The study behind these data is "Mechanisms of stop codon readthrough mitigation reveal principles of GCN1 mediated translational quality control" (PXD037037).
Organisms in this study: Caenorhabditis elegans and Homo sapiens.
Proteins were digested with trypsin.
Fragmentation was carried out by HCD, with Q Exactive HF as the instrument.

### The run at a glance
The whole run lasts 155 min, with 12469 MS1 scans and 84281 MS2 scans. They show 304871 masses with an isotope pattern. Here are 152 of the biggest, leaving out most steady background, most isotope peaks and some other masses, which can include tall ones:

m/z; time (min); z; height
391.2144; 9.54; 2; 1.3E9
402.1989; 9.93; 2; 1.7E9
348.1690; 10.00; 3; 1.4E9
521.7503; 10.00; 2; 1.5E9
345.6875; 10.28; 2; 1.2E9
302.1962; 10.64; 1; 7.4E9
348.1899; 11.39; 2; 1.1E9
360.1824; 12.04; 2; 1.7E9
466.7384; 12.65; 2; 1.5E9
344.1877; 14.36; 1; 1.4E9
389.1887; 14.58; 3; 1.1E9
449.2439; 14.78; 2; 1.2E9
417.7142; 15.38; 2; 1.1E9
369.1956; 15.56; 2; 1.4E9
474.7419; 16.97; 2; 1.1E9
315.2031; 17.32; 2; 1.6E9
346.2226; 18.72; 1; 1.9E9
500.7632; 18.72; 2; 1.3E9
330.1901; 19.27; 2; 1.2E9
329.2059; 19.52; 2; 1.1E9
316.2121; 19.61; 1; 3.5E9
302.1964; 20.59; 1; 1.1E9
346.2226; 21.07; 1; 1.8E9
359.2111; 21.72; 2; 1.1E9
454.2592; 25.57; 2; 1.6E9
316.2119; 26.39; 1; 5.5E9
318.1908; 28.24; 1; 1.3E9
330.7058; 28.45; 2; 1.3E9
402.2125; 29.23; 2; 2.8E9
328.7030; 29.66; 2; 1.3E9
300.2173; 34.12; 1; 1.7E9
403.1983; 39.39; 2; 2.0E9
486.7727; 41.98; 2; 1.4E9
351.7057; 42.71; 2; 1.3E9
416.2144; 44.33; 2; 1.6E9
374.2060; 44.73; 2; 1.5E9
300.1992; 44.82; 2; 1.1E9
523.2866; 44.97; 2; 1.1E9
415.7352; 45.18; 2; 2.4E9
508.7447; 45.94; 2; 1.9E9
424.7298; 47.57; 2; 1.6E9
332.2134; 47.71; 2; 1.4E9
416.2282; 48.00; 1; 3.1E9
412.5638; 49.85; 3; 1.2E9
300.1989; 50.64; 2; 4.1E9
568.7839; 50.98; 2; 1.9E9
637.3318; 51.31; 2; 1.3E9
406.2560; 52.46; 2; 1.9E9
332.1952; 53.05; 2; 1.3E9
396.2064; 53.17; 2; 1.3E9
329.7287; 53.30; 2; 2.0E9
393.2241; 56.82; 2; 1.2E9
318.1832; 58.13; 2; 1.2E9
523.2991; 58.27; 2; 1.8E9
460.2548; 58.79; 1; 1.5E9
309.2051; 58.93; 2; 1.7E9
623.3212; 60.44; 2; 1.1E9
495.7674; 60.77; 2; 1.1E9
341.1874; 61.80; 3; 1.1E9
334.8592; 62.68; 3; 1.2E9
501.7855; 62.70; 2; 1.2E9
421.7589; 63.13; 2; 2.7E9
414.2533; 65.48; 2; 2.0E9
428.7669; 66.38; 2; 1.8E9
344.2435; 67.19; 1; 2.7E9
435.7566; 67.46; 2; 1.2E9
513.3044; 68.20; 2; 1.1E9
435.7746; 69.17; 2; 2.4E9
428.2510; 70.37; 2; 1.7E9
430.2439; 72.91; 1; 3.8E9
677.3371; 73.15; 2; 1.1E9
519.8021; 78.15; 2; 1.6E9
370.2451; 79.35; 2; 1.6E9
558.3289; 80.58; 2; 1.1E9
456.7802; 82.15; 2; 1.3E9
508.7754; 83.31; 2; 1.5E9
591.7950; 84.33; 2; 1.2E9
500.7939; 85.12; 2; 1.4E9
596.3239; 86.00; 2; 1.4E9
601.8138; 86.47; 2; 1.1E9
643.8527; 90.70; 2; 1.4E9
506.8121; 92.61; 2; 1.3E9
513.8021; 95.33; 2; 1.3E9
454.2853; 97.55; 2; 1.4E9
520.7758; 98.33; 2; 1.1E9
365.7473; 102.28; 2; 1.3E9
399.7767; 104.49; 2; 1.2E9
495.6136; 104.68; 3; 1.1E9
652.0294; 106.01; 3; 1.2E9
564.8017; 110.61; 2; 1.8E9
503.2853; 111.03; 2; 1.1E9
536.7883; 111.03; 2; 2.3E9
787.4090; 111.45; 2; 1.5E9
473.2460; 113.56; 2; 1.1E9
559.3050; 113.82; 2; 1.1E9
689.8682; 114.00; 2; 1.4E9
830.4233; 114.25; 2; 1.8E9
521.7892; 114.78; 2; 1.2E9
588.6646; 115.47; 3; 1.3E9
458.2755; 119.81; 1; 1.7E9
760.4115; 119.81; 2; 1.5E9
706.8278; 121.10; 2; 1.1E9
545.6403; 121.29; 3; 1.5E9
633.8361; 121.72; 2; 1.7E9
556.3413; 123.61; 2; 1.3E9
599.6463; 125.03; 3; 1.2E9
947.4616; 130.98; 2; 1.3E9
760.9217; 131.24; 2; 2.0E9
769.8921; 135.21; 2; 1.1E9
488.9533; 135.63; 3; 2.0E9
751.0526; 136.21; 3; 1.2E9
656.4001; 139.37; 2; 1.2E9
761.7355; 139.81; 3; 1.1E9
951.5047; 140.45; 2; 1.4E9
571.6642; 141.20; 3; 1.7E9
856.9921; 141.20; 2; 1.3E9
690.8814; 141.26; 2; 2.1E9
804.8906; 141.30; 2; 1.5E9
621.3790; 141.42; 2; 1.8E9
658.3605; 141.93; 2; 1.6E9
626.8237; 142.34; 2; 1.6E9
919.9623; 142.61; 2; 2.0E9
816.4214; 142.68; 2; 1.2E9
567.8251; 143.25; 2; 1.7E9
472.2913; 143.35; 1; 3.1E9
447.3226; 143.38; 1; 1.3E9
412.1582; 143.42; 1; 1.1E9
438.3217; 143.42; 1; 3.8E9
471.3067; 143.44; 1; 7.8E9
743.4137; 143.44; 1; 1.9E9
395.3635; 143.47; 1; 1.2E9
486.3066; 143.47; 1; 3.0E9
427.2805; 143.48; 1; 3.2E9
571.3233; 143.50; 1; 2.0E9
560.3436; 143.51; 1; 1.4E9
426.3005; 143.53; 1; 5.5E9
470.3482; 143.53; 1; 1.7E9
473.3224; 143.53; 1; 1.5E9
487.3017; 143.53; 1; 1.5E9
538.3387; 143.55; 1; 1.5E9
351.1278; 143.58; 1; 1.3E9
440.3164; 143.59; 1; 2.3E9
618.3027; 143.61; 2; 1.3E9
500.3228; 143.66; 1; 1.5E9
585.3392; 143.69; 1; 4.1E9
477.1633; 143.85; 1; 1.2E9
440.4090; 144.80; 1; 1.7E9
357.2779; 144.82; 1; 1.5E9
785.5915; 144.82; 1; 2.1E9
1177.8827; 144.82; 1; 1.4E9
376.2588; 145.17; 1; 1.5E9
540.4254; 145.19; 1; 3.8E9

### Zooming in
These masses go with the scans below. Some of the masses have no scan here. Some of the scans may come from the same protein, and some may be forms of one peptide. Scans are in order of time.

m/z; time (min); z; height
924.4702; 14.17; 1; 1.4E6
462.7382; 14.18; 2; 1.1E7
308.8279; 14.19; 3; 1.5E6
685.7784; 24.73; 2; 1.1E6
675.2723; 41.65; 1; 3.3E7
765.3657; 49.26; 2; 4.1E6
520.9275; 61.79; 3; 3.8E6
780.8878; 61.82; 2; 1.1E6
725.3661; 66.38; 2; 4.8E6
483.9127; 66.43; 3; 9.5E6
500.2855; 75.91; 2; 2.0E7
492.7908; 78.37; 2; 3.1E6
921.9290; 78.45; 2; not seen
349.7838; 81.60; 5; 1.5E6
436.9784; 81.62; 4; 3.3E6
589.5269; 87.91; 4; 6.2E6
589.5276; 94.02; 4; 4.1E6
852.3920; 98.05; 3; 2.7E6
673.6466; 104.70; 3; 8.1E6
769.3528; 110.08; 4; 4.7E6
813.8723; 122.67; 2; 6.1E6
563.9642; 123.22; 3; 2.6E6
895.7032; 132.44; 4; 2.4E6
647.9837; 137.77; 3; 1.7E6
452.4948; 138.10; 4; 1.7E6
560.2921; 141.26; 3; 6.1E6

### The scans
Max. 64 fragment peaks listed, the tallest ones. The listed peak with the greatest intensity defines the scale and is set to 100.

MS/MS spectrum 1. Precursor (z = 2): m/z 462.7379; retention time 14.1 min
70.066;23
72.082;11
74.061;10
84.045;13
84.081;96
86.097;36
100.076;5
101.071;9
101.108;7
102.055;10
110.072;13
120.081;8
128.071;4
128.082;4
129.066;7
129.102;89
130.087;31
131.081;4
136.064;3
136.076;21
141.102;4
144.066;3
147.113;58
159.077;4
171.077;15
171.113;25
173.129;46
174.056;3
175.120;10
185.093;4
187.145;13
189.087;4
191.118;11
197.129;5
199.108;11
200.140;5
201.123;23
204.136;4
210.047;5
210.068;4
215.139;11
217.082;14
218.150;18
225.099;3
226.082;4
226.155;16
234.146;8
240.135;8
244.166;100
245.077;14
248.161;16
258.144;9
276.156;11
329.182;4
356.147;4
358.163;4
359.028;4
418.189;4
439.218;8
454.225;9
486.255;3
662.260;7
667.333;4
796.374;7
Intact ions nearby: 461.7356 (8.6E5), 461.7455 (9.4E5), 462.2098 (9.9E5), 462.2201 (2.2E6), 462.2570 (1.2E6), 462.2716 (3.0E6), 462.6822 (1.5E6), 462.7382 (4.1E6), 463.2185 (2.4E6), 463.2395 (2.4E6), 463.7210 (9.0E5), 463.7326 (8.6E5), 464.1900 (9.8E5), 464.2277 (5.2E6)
Assignment: KEDLYEK
Estimated confidence: confident
Source protein: Elongation factor 2 (eef-2, P29691)
What each peak is:
* 147.113 = y1 +K
* 276.156 = y2 +E
* 439.218 = y3 +Y
* 667.333 = y5 +DL
* 796.374 = y6 +E
* 258.144 = b2 +KE
* 486.255 = b4 +DL
* 129.102 = y1-H2O
* 130.087 = y1-NH3
* 240.135 = b2-H2O
* 356.147 = b3-NH3
* 101.108 = a1
* 454.225 = prec-NH3++
* 358.163 = int(EDL)
* 84.045 = imm E-H2O
* 84.081 = imm K-NH3
* 86.097 = imm L/I
* 102.055 = imm E
* 136.076 = imm Y

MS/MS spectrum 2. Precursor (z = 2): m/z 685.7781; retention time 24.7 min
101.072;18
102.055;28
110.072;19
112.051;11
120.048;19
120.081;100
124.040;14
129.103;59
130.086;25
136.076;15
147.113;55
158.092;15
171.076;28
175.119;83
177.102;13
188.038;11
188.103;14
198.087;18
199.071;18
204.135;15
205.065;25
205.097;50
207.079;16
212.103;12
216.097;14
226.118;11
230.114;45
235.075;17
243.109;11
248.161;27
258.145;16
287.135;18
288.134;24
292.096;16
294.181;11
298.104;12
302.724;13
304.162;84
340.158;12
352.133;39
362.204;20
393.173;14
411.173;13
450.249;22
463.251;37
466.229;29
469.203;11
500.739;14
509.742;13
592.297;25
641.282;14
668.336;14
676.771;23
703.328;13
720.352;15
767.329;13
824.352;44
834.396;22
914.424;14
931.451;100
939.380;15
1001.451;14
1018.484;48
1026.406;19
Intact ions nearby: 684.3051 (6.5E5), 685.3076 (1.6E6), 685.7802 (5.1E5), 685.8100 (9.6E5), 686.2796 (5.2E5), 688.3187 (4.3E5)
Assignment: QSESDGSDDFQR
Estimated confidence: confident
Source protein: Apple domain-containing protein (srap-1, G5ECB4)
What each peak is:
* 175.119 = y1 +R
* 450.249 = y3 +FQ
* 767.329 = y6 +SDD
* 824.352 = y7 +G
* 939.380 = y8 +D
* 1026.406 = y9 +S
* 216.097 = b2 +QS
* 158.092 = y1-NH3
* 198.087 = b2-H2O
* 199.071 = b2-NH3
* 101.072 = a1
* 188.103 = a2
* 676.771 = prec-H2O++
* 102.055 = imm E
* 120.081 = imm F

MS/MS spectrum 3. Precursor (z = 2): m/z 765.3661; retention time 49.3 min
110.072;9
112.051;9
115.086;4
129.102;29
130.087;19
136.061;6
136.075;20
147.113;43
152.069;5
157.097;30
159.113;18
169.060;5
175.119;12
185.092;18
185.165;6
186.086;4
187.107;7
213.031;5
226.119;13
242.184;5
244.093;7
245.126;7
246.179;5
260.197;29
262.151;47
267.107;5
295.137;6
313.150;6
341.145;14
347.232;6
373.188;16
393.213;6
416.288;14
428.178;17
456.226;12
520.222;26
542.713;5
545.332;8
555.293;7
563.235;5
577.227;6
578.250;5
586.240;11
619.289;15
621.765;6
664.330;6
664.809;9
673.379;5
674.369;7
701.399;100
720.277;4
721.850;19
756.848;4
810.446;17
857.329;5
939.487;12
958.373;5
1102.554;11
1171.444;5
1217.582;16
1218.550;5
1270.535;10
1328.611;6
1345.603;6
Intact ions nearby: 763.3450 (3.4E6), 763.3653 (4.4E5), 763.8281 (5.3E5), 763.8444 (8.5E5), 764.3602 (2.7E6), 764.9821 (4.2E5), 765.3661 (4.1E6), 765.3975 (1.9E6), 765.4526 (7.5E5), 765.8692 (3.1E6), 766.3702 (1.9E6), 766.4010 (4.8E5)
Assignment: SPQDYEHQEGVLK
Estimated confidence: confident
Source protein: Calx-beta domain-containing protein (ncx-1, G5EF08)
What each peak is:
* 147.113 = y1 +K
* 260.197 = y2 +L
* 416.288 = y4 +GV
* 545.332 = y5 +E
* 810.446 = y7 +HQ
* 939.487 = y8 +E
* 1102.554 = y9 +Y
* 1217.582 = y10 +D
* 721.850 = y12++ +PQ
* 185.092 = b2 +SP
* 313.150 = b3 +Q
* 428.178 = b4 +D
* 720.277 = b6 +YE
* 586.240 = b10++
* 1270.535 = b11 +V
* 129.102 = y1-H2O
* 130.087 = y1-NH3
* 242.184 = y2-H2O
* 1328.611 = y11-NH3
* 664.809 = y11-NH3++
* 295.137 = b3-H2O
* 577.227 = b10-H2O++
* 157.097 = a2
* 756.848 = prec-NH3++
* 226.119 = int(PQ)
* 244.093 = int(QD)
* 267.107 = int(EH)
* 341.145 = int(PQD)
* 110.072 = imm H
* 136.075 = imm Y

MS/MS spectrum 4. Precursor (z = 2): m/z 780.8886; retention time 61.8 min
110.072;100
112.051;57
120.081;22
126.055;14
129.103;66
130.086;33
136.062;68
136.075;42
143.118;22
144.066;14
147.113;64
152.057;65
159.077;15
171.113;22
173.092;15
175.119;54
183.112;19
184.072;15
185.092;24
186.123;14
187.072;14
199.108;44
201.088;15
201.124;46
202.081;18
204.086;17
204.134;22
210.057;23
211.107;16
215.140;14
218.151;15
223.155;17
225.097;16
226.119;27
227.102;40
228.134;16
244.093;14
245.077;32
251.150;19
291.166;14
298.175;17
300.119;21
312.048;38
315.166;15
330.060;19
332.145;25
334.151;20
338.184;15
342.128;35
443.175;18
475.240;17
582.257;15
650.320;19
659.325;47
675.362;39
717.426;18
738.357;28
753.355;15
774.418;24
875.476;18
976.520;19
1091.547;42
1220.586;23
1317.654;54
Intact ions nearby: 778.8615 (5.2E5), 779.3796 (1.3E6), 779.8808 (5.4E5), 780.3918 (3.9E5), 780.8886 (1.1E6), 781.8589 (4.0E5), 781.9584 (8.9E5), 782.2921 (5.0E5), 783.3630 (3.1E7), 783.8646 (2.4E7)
Assignment: GSVPEDTTVTVHYR
Estimated confidence: confident
Source protein: Calx-beta domain-containing protein (ncx-1, G5EF08)
What each peak is:
* 175.119 = y1 +R
* 338.184 = y2 +Y
* 475.240 = y3 +H
* 675.362 = y5 +TV
* 774.418 = y6 +V
* 875.476 = y7 +T
* 976.520 = y8 +T
* 1091.547 = y9 +D
* 1220.586 = y10 +E
* 1317.654 = y11 +P
* 659.325 = y11++
* 650.320 = y11-H2O++
* 226.119 = b3-H2O
* 342.128 = int(PED)
* 443.175 = int(PEDT)
* 110.072 = imm H
* 136.075 = imm Y

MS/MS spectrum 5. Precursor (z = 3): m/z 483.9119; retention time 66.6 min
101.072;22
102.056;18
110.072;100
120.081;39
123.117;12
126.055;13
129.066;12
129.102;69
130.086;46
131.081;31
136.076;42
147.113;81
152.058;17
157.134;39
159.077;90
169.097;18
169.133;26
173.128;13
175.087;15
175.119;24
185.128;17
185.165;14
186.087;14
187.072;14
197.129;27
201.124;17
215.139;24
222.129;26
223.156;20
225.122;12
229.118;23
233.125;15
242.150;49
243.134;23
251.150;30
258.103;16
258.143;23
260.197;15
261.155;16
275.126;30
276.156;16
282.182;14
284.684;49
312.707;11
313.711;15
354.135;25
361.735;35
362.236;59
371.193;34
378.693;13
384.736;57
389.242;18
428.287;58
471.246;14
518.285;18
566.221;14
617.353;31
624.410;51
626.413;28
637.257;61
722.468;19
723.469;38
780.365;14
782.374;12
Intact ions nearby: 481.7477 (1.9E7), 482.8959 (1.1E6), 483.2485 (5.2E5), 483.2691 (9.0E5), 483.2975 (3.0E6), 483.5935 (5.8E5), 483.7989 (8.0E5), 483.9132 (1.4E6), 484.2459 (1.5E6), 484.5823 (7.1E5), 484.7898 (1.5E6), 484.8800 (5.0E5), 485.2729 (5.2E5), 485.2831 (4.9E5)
Assignment: SEHPDAPVVELEK
Estimated confidence: confident
Source protein: Calx-beta domain-containing protein (ncx-1, G5EF08)
What each peak is:
* 147.113 = y1 +K
* 276.156 = y2 +E
* 389.242 = y3 +L
* 518.285 = y4 +E
* 617.353 = y5 +V
* 566.221 = b5
* 637.257 = b6 +A
* 129.102 = y1-H2O
* 130.086 = y1-NH3
* 258.143 = y2-H2O
* 471.246 = int(VELE)
* 102.056 = imm E
* 110.072 = imm H

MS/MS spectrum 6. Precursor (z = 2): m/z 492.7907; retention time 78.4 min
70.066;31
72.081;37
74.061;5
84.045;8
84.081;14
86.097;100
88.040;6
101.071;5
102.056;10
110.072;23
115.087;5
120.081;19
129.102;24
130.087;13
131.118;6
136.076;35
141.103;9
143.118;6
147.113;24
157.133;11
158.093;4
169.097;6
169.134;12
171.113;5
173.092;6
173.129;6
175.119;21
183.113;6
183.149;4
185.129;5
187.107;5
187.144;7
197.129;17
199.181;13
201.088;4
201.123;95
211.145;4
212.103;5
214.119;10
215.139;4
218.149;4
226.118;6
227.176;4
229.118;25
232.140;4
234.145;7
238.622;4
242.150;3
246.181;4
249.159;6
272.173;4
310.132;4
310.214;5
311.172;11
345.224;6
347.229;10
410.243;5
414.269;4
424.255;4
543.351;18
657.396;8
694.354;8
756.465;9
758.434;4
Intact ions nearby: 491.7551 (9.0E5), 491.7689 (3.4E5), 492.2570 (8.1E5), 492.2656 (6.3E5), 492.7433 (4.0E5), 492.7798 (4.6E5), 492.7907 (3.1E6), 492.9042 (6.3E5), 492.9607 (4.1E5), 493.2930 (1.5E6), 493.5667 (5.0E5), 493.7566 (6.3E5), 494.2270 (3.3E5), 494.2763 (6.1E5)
Assignment: DIVNPVISK
Estimated confidence: probable
Source protein: E3 SUMO-protein ligase NSE2 (CELE_ZK1248.11, Q23420)
What each peak is:
* 147.113 = y1 +K
* 234.145 = y2 +S
* 347.229 = y3 +I
* 543.351 = y5 +PV
* 657.396 = y6 +N
* 756.465 = y7 +V
* 229.118 = b2 +DI
* 129.102 = y1-H2O
* 130.087 = y1-NH3
* 215.139 = y4-NH3++
* 88.040 = a1
* 201.123 = a2
* 169.134 = int(PV-CO)
* 197.129 = int(PV)
* 212.103 = int(NP)
* 214.119 = int(VN)
* 310.214 = int(PVI)
* 311.172 = int(VNP)
* 410.243 = int(VNPV)
* 424.255 = int(IVNP)
* 70.066 = imm P
* 72.081 = imm V
* 84.081 = imm K-NH3
* 86.097 = imm L/I

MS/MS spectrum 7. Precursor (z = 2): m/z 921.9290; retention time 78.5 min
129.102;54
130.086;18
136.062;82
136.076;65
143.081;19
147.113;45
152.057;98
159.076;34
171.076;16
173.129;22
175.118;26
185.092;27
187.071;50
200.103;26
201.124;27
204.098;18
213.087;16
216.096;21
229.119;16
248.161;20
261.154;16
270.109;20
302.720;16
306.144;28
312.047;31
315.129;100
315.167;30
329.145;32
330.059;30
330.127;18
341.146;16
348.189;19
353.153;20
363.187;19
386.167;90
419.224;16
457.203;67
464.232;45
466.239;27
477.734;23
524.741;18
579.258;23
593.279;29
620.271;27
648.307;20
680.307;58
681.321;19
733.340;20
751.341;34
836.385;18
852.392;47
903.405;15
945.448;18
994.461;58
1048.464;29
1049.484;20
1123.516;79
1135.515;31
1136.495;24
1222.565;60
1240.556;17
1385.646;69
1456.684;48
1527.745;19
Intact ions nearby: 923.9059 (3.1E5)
Assignment: DAQAAYVEAATASETSEK as its M+1 isotope
Estimated confidence: confident
Source protein: TLDc domain-containing protein (CELE_Y39A3CL.4, A0A8S4QCF9)
What each peak is:
* 147.113 = y1 +K
* 363.187 = y3 +SE
* 464.232 = y4 +T
* 593.279 = y5 +E
* 680.307 = y6 +S
* 751.341 = y7 +A
* 852.392 = y8 +T
* 994.461 = y10 +AA
* 1123.516 = y11 +E
* 1222.565 = y12 +V
* 1385.646 = y13 +Y
* 1456.684 = y14 +A
* 1527.745 = y15 +A
* 187.071 = b2 +DA
* 315.129 = b3 +Q
* 386.167 = b4 +A
* 457.203 = b5 +A
* 620.271 = b6 +Y
* 129.102 = y1-H2O
* 130.086 = y1-NH3
* 733.340 = y7-H2O
* 159.076 = a2
* 143.081 = int(AA)
* 200.103 = int(AQ)
* 201.124 = int(VE-CO)
* 229.119 = int(VE)
* 306.144 = int(AAY)
* 315.167 = int(AATA)
* 136.076 = imm Y

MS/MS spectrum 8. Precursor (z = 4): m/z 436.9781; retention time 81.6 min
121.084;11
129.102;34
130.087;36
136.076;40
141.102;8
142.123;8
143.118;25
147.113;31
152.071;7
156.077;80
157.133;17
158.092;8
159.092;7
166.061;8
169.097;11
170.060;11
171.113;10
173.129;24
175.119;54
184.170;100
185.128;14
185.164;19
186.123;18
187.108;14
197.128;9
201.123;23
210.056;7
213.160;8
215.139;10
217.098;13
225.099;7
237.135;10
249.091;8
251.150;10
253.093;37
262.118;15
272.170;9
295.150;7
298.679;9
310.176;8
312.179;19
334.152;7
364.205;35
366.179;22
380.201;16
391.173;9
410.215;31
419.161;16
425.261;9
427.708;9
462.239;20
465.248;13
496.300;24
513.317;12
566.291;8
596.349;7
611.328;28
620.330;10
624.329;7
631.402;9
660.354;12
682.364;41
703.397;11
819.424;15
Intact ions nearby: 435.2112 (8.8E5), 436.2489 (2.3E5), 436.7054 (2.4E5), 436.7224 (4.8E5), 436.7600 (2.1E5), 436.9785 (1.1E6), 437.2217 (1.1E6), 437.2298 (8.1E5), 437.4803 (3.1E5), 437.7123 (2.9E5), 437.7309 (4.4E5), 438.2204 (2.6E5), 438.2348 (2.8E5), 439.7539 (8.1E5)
Assignment: FNVHDVTLHADAIHR
Estimated confidence: confident
Source protein: Elongation factor 2 (eef-2, P29691)
What each peak is:
* 175.119 = y1 +R
* 312.179 = y2 +H
* 425.261 = y3 +I
* 496.300 = y4 +A
* 611.328 = y5 +D
* 682.364 = y6 +A
* 819.424 = y7 +H
* 410.215 = y7++
* 624.329 = y11++
* 462.239 = y12+++ +H
* 262.118 = b2 +FN
* 158.092 = y1-NH3
* 295.150 = y2-NH3

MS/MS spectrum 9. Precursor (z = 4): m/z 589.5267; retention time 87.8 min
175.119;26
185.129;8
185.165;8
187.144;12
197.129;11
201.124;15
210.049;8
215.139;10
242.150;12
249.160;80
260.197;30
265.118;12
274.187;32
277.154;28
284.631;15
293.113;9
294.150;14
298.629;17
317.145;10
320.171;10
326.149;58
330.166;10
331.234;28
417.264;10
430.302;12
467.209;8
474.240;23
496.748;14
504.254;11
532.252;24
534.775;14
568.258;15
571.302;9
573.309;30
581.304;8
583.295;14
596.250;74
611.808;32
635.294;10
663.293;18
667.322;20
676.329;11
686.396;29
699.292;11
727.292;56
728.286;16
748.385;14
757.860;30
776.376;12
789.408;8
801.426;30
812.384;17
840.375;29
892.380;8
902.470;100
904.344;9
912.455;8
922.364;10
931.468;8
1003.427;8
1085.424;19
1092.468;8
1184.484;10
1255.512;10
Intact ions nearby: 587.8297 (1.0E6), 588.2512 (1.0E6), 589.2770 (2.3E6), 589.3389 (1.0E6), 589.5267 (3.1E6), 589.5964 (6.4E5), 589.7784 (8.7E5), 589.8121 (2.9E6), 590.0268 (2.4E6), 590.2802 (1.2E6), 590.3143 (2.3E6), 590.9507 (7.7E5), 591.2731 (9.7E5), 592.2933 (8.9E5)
Assignment: YRM[Oxidation]EMLYEGPHDDEAAVAIK as its M+1 isotope
Estimated confidence: confident
Source protein: Elongation factor 2 (eef-2, P29691)
What each peak is:
* 260.197 = y2 +IK
* 331.234 = y3 +A
* 430.302 = y4 +V
* 931.468 = y9
* 534.775 = y10++ +H
* 583.295 = y11++ +P
* 611.808 = y12++ +G
* 676.329 = y13++ +E
* 757.860 = y14++ +Y
* 320.171 = b2 +YR
* 467.209 = b3 +M[Oxidation]
* 596.250 = b4 +E
* 298.629 = b4++
* 727.292 = b5 +M
* 840.375 = b6 +L
* 667.322 = y13-H2O++
* 532.252 = b4-CH4SO
* 663.293 = b5-CH4SO
* 776.376 = b6-CH4SO
* 568.258 = a4
* 699.292 = a5
* 812.384 = a6
* 242.150 = int(AAV)

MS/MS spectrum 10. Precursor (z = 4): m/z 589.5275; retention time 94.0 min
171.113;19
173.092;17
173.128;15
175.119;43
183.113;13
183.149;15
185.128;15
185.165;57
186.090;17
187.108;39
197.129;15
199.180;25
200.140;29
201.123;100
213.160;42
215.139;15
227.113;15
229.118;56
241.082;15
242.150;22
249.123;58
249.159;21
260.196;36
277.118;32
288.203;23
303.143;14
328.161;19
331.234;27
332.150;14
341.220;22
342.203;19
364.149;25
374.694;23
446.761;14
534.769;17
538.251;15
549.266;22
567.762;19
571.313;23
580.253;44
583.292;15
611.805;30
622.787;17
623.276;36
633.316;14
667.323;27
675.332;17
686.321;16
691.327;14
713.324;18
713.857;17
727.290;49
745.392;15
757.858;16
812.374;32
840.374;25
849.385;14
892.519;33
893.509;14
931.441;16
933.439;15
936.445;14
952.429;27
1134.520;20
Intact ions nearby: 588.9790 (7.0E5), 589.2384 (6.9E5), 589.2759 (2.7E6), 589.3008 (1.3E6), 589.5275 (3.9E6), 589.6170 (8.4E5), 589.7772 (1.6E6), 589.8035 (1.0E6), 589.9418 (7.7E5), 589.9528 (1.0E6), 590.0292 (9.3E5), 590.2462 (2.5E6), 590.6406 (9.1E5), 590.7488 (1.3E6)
Assignment: YRMEM[Oxidation]LYEGPHDDEAAVAIK as its M+1 isotope
Estimated confidence: probable
Source protein: Elongation factor 2 (eef-2, P29691)
What each peak is:
* 260.196 = y2 +IK
* 331.234 = y3 +A
* 534.769 = y10++
* 583.292 = y11++ +P
* 611.805 = y12++ +G
* 757.858 = y14++ +YE
* 952.429 = y17++ +EM[Oxidation]L
* 580.253 = b4
* 727.290 = b5 +M[Oxidation]
* 364.149 = b5++
* 840.374 = b6 +L
* 342.203 = y7-H2O++
* 667.323 = y13-H2O++
* 303.143 = b2-NH3
* 812.374 = a6
* 242.150 = int(AAV)

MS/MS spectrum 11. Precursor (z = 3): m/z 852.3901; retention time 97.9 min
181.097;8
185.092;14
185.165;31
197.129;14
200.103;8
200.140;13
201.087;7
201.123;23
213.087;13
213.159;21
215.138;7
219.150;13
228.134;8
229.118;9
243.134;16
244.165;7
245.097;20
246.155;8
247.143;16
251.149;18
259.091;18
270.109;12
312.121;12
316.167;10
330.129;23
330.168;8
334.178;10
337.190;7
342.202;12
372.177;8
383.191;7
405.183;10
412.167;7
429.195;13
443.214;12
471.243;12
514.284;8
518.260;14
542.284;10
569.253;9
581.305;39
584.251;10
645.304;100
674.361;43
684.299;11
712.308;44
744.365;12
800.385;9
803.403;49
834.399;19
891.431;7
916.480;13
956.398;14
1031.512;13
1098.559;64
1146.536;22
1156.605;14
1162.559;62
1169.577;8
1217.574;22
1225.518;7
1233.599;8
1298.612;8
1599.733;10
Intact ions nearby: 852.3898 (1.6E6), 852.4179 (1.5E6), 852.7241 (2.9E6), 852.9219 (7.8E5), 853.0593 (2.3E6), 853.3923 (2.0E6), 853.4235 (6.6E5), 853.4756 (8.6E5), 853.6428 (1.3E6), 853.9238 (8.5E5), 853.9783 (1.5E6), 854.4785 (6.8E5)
Assignment: LHC[Carbamidomethyl]TAQ[Deamidated]PM[Oxidation]PDGLADDIEGGTVNAR
Estimated confidence: possible
Source protein: Elongation factor 2 (eef-2, P29691), if the peptide is right
What each peak is:
* 246.155 = y2 +AR
* 674.361 = y7
* 803.403 = y8 +E
* 916.480 = y9 +I
* 1031.512 = y10 +D
* 1146.536 = y11 +D
* 1217.574 = y12 +A
* 1599.733 = y16
* 800.385 = y16++
* 251.149 = b2 +LH
* 712.308 = b6
* 405.183 = b7++ +P
* 956.398 = b8 +M[Oxidation]
* 1225.518 = b11 +PDG
* 383.191 = a3
* 270.109 = int(PDG)
* 569.253 = int(PDGLAD)

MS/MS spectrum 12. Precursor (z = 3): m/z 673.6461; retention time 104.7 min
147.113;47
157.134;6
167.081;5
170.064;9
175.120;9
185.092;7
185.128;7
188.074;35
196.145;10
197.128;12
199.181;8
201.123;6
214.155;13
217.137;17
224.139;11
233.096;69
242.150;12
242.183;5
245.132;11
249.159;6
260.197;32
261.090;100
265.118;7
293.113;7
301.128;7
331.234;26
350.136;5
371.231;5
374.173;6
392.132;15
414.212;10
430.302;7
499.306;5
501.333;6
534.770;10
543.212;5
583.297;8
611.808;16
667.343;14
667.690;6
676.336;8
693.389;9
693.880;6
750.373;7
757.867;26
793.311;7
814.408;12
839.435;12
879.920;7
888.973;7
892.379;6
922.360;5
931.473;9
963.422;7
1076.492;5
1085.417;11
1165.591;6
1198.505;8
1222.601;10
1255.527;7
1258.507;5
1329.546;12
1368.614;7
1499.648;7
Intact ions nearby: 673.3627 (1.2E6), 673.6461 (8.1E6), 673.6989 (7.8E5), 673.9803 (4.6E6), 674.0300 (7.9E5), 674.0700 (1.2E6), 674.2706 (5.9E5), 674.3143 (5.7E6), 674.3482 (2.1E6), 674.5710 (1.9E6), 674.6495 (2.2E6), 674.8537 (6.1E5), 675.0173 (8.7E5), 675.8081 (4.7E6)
Assignment: MEMLYEGPHDDEAAVAIK
Estimated confidence: confident
Source protein: Elongation factor 2 (eef-2, P29691)
What each peak is:
* 147.113 = y1 +K
* 260.197 = y2 +I
* 331.234 = y3 +A
* 430.302 = y4 +V
* 501.333 = y5 +A
* 931.473 = y9
* 534.770 = y10++ +H
* 1165.591 = y11 +P
* 583.297 = y11++
* 1222.601 = y12 +G
* 611.808 = y12++
* 676.336 = y13++ +E
* 757.867 = y14++ +Y
* 814.408 = y15++ +L
* 879.920 = y16++ +M
* 261.090 = b2 +ME
* 392.132 = b3 +M
* 233.096 = a2
* 157.134 = int(AI-CO)
* 185.128 = int(AI)
* 217.137 = int(ML-CO)
* 242.150 = int(AAV)
* 245.132 = int(ML)
* 265.118 = int(YE-CO)
* 293.113 = int(YE)
* 350.136 = int(YEG)
* 374.173 = int(EML)

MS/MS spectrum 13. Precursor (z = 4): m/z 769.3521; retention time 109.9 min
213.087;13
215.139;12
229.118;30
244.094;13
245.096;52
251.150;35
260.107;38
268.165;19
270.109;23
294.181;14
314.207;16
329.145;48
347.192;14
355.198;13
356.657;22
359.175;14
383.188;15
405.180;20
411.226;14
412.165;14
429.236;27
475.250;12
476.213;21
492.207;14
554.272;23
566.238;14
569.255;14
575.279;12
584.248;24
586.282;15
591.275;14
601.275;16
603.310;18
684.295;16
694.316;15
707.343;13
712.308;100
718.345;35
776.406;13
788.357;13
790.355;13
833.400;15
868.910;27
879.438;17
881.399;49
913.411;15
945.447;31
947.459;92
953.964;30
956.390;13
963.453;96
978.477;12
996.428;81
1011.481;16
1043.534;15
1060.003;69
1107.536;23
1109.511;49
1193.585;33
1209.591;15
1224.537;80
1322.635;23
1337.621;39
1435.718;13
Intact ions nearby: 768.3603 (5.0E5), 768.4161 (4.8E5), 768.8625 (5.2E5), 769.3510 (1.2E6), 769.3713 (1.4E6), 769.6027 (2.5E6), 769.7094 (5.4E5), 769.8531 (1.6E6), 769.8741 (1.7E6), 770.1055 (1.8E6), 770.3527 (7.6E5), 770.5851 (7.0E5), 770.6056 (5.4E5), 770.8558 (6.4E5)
Assignment: none found

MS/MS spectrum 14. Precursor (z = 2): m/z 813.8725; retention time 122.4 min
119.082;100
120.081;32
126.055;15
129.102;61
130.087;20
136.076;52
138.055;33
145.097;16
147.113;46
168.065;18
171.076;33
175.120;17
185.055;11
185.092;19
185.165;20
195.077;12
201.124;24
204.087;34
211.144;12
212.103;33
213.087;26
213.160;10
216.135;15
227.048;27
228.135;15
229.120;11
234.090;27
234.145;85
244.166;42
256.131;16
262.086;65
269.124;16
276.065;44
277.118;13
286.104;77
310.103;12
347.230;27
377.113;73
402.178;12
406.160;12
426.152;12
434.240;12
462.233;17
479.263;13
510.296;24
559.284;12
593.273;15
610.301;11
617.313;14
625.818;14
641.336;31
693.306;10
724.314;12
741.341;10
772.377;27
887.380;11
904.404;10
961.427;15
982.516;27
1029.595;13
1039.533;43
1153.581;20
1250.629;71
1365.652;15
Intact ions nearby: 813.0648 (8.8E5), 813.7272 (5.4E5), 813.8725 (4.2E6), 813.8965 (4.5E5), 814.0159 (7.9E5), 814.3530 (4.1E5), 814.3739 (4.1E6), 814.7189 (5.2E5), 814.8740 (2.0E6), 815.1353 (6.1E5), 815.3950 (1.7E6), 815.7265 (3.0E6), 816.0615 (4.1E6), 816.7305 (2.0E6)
Assignment: TC[Carbamidomethyl]DPNGPLMMYISK
Estimated confidence: confident
Source protein: Elongation factor 2 (eef-2, P29691)
What each peak is:
* 147.113 = y1 +K
* 234.145 = y2 +S
* 347.230 = y3 +I
* 510.296 = y4 +Y
* 641.336 = y5 +M
* 772.377 = y6 +M
* 982.516 = y8 +PL
* 1039.533 = y9 +G
* 1153.581 = y10 +N
* 1250.629 = y11 +P
* 625.818 = y11++
* 1365.652 = y12 +D
* 262.086 = b2 +TC[Carbamidomethyl]
* 377.113 = b3 +D
* 129.102 = y1-H2O
* 130.087 = y1-NH3
* 216.135 = y2-H2O
* 234.090 = a2
* 185.092 = int(DP-CO)
* 201.124 = int(IS)
* 211.144 = int(PL)
* 212.103 = int(PN)
* 213.087 = int(DP)
* 269.124 = int(PNG)
* 276.065 = int(C[Carbamidomethyl]D)
* 426.152 = int(MMY)
* 479.263 = int(PNGPL)
* 610.301 = int(PNGPLM)
* 136.076 = imm Y

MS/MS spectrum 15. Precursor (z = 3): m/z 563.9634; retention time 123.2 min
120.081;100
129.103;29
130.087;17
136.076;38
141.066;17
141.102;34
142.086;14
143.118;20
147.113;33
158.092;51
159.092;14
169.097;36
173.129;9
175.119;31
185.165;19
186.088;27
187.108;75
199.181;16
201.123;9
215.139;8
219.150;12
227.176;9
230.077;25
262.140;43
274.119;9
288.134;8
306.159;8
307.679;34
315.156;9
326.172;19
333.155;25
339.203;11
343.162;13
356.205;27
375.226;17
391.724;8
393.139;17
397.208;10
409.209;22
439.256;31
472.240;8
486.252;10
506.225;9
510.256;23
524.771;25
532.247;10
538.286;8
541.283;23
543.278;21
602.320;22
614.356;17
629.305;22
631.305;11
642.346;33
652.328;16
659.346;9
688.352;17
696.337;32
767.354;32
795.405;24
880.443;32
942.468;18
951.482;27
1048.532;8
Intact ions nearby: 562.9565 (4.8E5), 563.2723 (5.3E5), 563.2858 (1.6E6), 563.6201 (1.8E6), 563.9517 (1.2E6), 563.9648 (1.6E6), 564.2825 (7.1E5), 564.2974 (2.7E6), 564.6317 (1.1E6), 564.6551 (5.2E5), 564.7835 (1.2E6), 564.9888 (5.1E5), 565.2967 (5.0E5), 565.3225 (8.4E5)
Assignment: GLK[Carboxymethyl]EGVPALDNYLDK
Estimated confidence: likely
Source protein: Elongation factor 2 (eef-2, P29691), if the peptide is right
What each peak is:
* 147.113 = y1 +K
* 262.140 = y2 +D
* 375.226 = y3 +L
* 538.286 = y4 +Y
* 652.328 = y5 +N
* 767.354 = y6 +D
* 880.443 = y7 +L
* 951.482 = y8 +A
* 1048.532 = y9 +P
* 524.771 = y9++
* 486.252 = b4
* 543.278 = b5 +G
* 642.346 = b6 +V
* 129.103 = y1-H2O
* 130.087 = y1-NH3
* 339.203 = b3-H2O
* 397.208 = b8-NH3++
* 143.118 = a2
* 614.356 = a6
* 343.162 = int(LDN)
* 393.139 = int(DNY)
* 472.240 = int(K[Carboxymethyl]EGV)
* 506.225 = int(LDNY)
* 136.076 = imm Y

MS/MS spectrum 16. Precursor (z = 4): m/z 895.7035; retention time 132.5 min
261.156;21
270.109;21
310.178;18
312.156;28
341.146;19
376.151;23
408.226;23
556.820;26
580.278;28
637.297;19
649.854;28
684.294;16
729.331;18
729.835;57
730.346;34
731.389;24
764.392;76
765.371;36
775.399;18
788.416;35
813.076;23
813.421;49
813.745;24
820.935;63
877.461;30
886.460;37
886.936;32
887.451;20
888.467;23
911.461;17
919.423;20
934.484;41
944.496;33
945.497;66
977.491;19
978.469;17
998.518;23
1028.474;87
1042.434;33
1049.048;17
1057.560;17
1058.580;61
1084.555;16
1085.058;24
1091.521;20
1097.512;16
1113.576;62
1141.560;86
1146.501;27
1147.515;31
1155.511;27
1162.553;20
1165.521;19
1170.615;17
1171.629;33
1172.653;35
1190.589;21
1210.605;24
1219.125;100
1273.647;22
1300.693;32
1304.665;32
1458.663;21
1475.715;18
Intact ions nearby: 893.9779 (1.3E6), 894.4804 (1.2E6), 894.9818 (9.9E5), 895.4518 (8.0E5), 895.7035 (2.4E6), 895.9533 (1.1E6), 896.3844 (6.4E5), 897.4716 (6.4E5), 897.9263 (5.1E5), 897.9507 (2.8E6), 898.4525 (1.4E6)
Assignment: TRENVENGAGLPGDATQNLIGGDADALAFEIHRR as its M+2 isotope
Estimated confidence: probable
Source protein: Calx-beta domain-containing protein (ncx-1, G5EF08)
What each peak is:
* 310.178 = y7+++
* 556.820 = y9++ +AL
* 649.854 = y11++ +AD
* 764.392 = y14++ +GGD
* 820.935 = y15++ +I
* 877.461 = y16++ +L
* 934.484 = y17++ +N
* 998.518 = y18++ +Q
* 1049.048 = y19++ +T
* 1084.555 = y20++ +A
* 1219.125 = y23++ +PGD
* 813.076 = y23+++
* 1028.474 = b10
* 1141.560 = b11 +L
* 1210.605 = y23-NH3++
* 270.109 = int(PGD)
* 341.146 = int(PGDA)
* 1085.058 = y20++ isotope

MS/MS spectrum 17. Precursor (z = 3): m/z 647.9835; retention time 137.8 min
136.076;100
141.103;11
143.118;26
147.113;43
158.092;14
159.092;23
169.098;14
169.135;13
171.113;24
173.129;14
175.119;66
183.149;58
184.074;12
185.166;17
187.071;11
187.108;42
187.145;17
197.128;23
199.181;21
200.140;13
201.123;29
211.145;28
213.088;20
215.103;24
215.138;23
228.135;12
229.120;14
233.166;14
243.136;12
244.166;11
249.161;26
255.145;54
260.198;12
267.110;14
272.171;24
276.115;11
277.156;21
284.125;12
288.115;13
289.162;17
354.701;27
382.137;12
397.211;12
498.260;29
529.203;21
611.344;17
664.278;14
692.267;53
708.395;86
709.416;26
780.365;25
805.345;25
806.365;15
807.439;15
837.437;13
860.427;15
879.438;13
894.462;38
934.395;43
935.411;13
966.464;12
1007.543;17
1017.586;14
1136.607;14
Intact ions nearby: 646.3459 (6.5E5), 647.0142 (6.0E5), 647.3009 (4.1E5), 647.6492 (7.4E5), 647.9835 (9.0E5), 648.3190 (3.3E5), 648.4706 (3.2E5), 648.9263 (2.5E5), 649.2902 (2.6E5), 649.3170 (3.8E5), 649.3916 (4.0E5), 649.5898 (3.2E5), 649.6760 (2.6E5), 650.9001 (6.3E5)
Assignment: HEDFYIELGEPIWHR as its M+1 isotope
Estimated confidence: confident
Source protein: Calx-beta domain-containing protein (ncx-1, G5EF08)
What each peak is:
* 175.119 = y1 +R
* 498.260 = y3 +WH
* 611.344 = y4 +I
* 708.395 = y5 +P
* 354.701 = y5++
* 837.437 = y6 +E
* 894.462 = y7 +G
* 1007.543 = y8 +L
* 267.110 = b2 +HE
* 382.137 = b3 +D
* 529.203 = b4 +F
* 692.267 = b5 +Y
* 805.345 = b6 +I
* 934.395 = b7 +E
* 158.092 = y1-NH3
* 664.278 = a5
* 143.118 = int(LG-CO)
* 171.113 = int(LG)
* 183.149 = int(PI-CO)
* 187.071 = int(GE)
* 211.145 = int(PI)
* 215.138 = int(IE-CO)
* 243.136 = int(IE)
* 249.161 = int(YI-CO)
* 277.156 = int(YI)
* 284.125 = int(GEP)
* 397.211 = int(LGEP)
* 136.076 = imm Y
* 159.092 = imm W

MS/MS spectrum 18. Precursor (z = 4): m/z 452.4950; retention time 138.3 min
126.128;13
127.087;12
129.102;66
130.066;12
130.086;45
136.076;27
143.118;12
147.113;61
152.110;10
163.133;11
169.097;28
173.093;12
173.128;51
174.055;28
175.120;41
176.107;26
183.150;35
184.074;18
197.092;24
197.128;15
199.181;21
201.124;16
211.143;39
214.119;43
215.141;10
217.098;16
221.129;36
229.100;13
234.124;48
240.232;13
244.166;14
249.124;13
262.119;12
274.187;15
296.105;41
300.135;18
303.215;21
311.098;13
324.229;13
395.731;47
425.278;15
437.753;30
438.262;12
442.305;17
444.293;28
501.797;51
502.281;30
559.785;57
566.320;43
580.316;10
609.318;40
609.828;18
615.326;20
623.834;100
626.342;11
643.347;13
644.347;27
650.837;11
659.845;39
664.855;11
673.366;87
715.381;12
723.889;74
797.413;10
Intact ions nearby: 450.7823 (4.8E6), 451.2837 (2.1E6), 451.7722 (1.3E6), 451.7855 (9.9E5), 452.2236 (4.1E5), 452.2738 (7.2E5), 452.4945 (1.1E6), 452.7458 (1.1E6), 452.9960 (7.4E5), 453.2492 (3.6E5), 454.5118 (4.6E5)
Assignment: VNFTVDEIRALMDRK
Estimated confidence: confident
Source protein: Elongation factor 2 (eef-2, P29691)
What each peak is:
* 147.113 = y1 +K
* 303.215 = y2 +R
* 152.110 = y2++
* 501.797 = y8++
* 566.320 = y9++ +E
* 623.834 = y10++ +D
* 673.366 = y11++ +V
* 723.889 = y12++ +T
* 214.119 = b2 +VN
* 129.102 = y1-H2O
* 130.086 = y1-NH3
* 644.347 = y5-H2O
* 615.326 = y10-NH3++
* 664.855 = y11-NH3++
* 197.092 = b2-NH3

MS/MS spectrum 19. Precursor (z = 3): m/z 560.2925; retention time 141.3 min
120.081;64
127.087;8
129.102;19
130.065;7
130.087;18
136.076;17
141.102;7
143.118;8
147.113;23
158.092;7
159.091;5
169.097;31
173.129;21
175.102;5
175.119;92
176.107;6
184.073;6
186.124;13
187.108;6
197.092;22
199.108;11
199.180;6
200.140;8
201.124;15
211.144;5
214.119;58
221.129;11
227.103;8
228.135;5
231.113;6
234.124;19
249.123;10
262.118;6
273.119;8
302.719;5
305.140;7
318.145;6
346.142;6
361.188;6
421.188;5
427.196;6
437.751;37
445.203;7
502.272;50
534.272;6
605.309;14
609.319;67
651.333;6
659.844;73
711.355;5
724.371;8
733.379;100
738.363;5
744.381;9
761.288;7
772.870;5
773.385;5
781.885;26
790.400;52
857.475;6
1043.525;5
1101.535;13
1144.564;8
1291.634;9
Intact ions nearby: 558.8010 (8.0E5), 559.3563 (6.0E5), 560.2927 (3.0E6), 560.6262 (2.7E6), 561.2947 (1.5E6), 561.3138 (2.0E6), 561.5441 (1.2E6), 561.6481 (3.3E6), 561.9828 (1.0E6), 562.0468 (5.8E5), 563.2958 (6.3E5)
Against scan 18, the neutral mass is about 128.10 Da lighter. The peaks in common include scan 18's b2. Moved by the same mass, divided by the ion's charge: that scan's y2 to 175.119 (y1 here), y8++ to 437.751 (y7++ here), y9++ to 502.272 (y8++ here), y11++ to 609.319 (y10++ here), y12++ to 659.844 (y11++ here).
Assignment: VNFTVDEIRALMDR
Estimated confidence: confident
Source protein: Elongation factor 2 (eef-2, P29691)
What each peak is:
* 175.119 = y1 +R
* 421.188 = y3 +MD
* 534.272 = y4 +L
* 605.309 = y5 +A
* 437.751 = y7++ +IR
* 502.272 = y8++ +E
* 609.319 = y10++ +VD
* 659.844 = y11++ +T
* 733.379 = y12++ +F
* 790.400 = y13++ +N
* 214.119 = b2 +VN
* 361.188 = b3 +F
* 158.092 = y1-NH3
* 273.119 = y2-NH3
* 744.381 = y6-NH3
* 857.475 = y7-NH3
* 1101.535 = y9-NH3
* 651.333 = y11-NH3++
* 724.371 = y12-H2O++
* 781.885 = y13-NH3++
* 197.092 = b2-NH3
* 186.124 = a2
* 173.129 = int(TV-CO)
* 201.124 = int(TV)
* 221.129 = int(FT-CO)
* 231.113 = int(FT-H2O)
* 234.124 = int(NF-CO)
* 249.123 = int(FT)
* 262.118 = int(NF)
* 120.081 = imm F

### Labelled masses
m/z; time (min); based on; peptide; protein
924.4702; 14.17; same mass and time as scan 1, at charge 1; KEDLYEK; eef-2
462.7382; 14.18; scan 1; KEDLYEK; eef-2
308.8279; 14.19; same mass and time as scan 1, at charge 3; KEDLYEK; eef-2
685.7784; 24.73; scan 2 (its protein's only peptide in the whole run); QSESDGSDDFQR; srap-1 (rests on one peptide)
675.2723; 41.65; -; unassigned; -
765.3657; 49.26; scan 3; SPQDYEHQEGVLK; ncx-1
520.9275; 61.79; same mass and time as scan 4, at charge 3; GSVPEDTTVTVHYR; ncx-1
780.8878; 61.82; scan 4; GSVPEDTTVTVHYR; ncx-1
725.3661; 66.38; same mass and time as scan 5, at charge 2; SEHPDAPVVELEK; ncx-1
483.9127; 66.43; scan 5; SEHPDAPVVELEK; ncx-1
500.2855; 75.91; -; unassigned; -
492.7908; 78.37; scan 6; DIVNPVISK; E3 SUMO-protein ligase NSE2 (Q23420)
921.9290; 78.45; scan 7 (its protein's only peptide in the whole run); DAQAAYVEAATASETSEK as its M+1 isotope; TLDc domain-containing protein (A0A8S4QCF9) (rests on one peptide)
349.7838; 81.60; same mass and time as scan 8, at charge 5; FNVHDVTLHADAIHR; eef-2
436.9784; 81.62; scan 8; FNVHDVTLHADAIHR; eef-2
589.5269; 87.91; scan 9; YRM[Oxidation]EMLYEGPHDDEAAVAIK as its M+1 isotope; eef-2
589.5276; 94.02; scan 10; YRMEM[Oxidation]LYEGPHDDEAAVAIK as its M+1 isotope; eef-2
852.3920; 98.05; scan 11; LHC[Carbamidomethyl]TAQ[Deamidated]PM[Oxidation]PDGLADDIEGGTVNAR (uncertain); eef-2, if the peptide is right
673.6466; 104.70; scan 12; MEMLYEGPHDDEAAVAIK; eef-2
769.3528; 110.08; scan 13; unassigned; -
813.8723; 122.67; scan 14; TC[Carbamidomethyl]DPNGPLMMYISK; eef-2
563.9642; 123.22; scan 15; GLK[Carboxymethyl]EGVPALDNYLDK (uncertain); eef-2, if the peptide is right
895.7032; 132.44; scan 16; TRENVENGAGLPGDATQNLIGGDADALAFEIHRR as its M+2 isotope; ncx-1
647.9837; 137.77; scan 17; HEDFYIELGEPIWHR as its M+1 isotope; ncx-1
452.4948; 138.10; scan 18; VNFTVDEIRALMDRK; eef-2
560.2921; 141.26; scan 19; VNFTVDEIRALMDR; eef-2

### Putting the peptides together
- Scans 1, 8, 9, 10, 12, 14, 18 and 19: 7 peptides of Elongation factor 2 (eef-2, P29691). These scans cover residues 2-16, 361-394, 433-439 and 696-710 of its 852 residues. Scans 11 and 15 may belong here too.
- Scans 3, 4, 5, 16 and 17: 5 peptides of Calx-beta domain-containing protein (ncx-1, G5EF08). These scans cover residues 280-313, 324-336, 414-427, 557-569 and 592-606 of its 880 residues.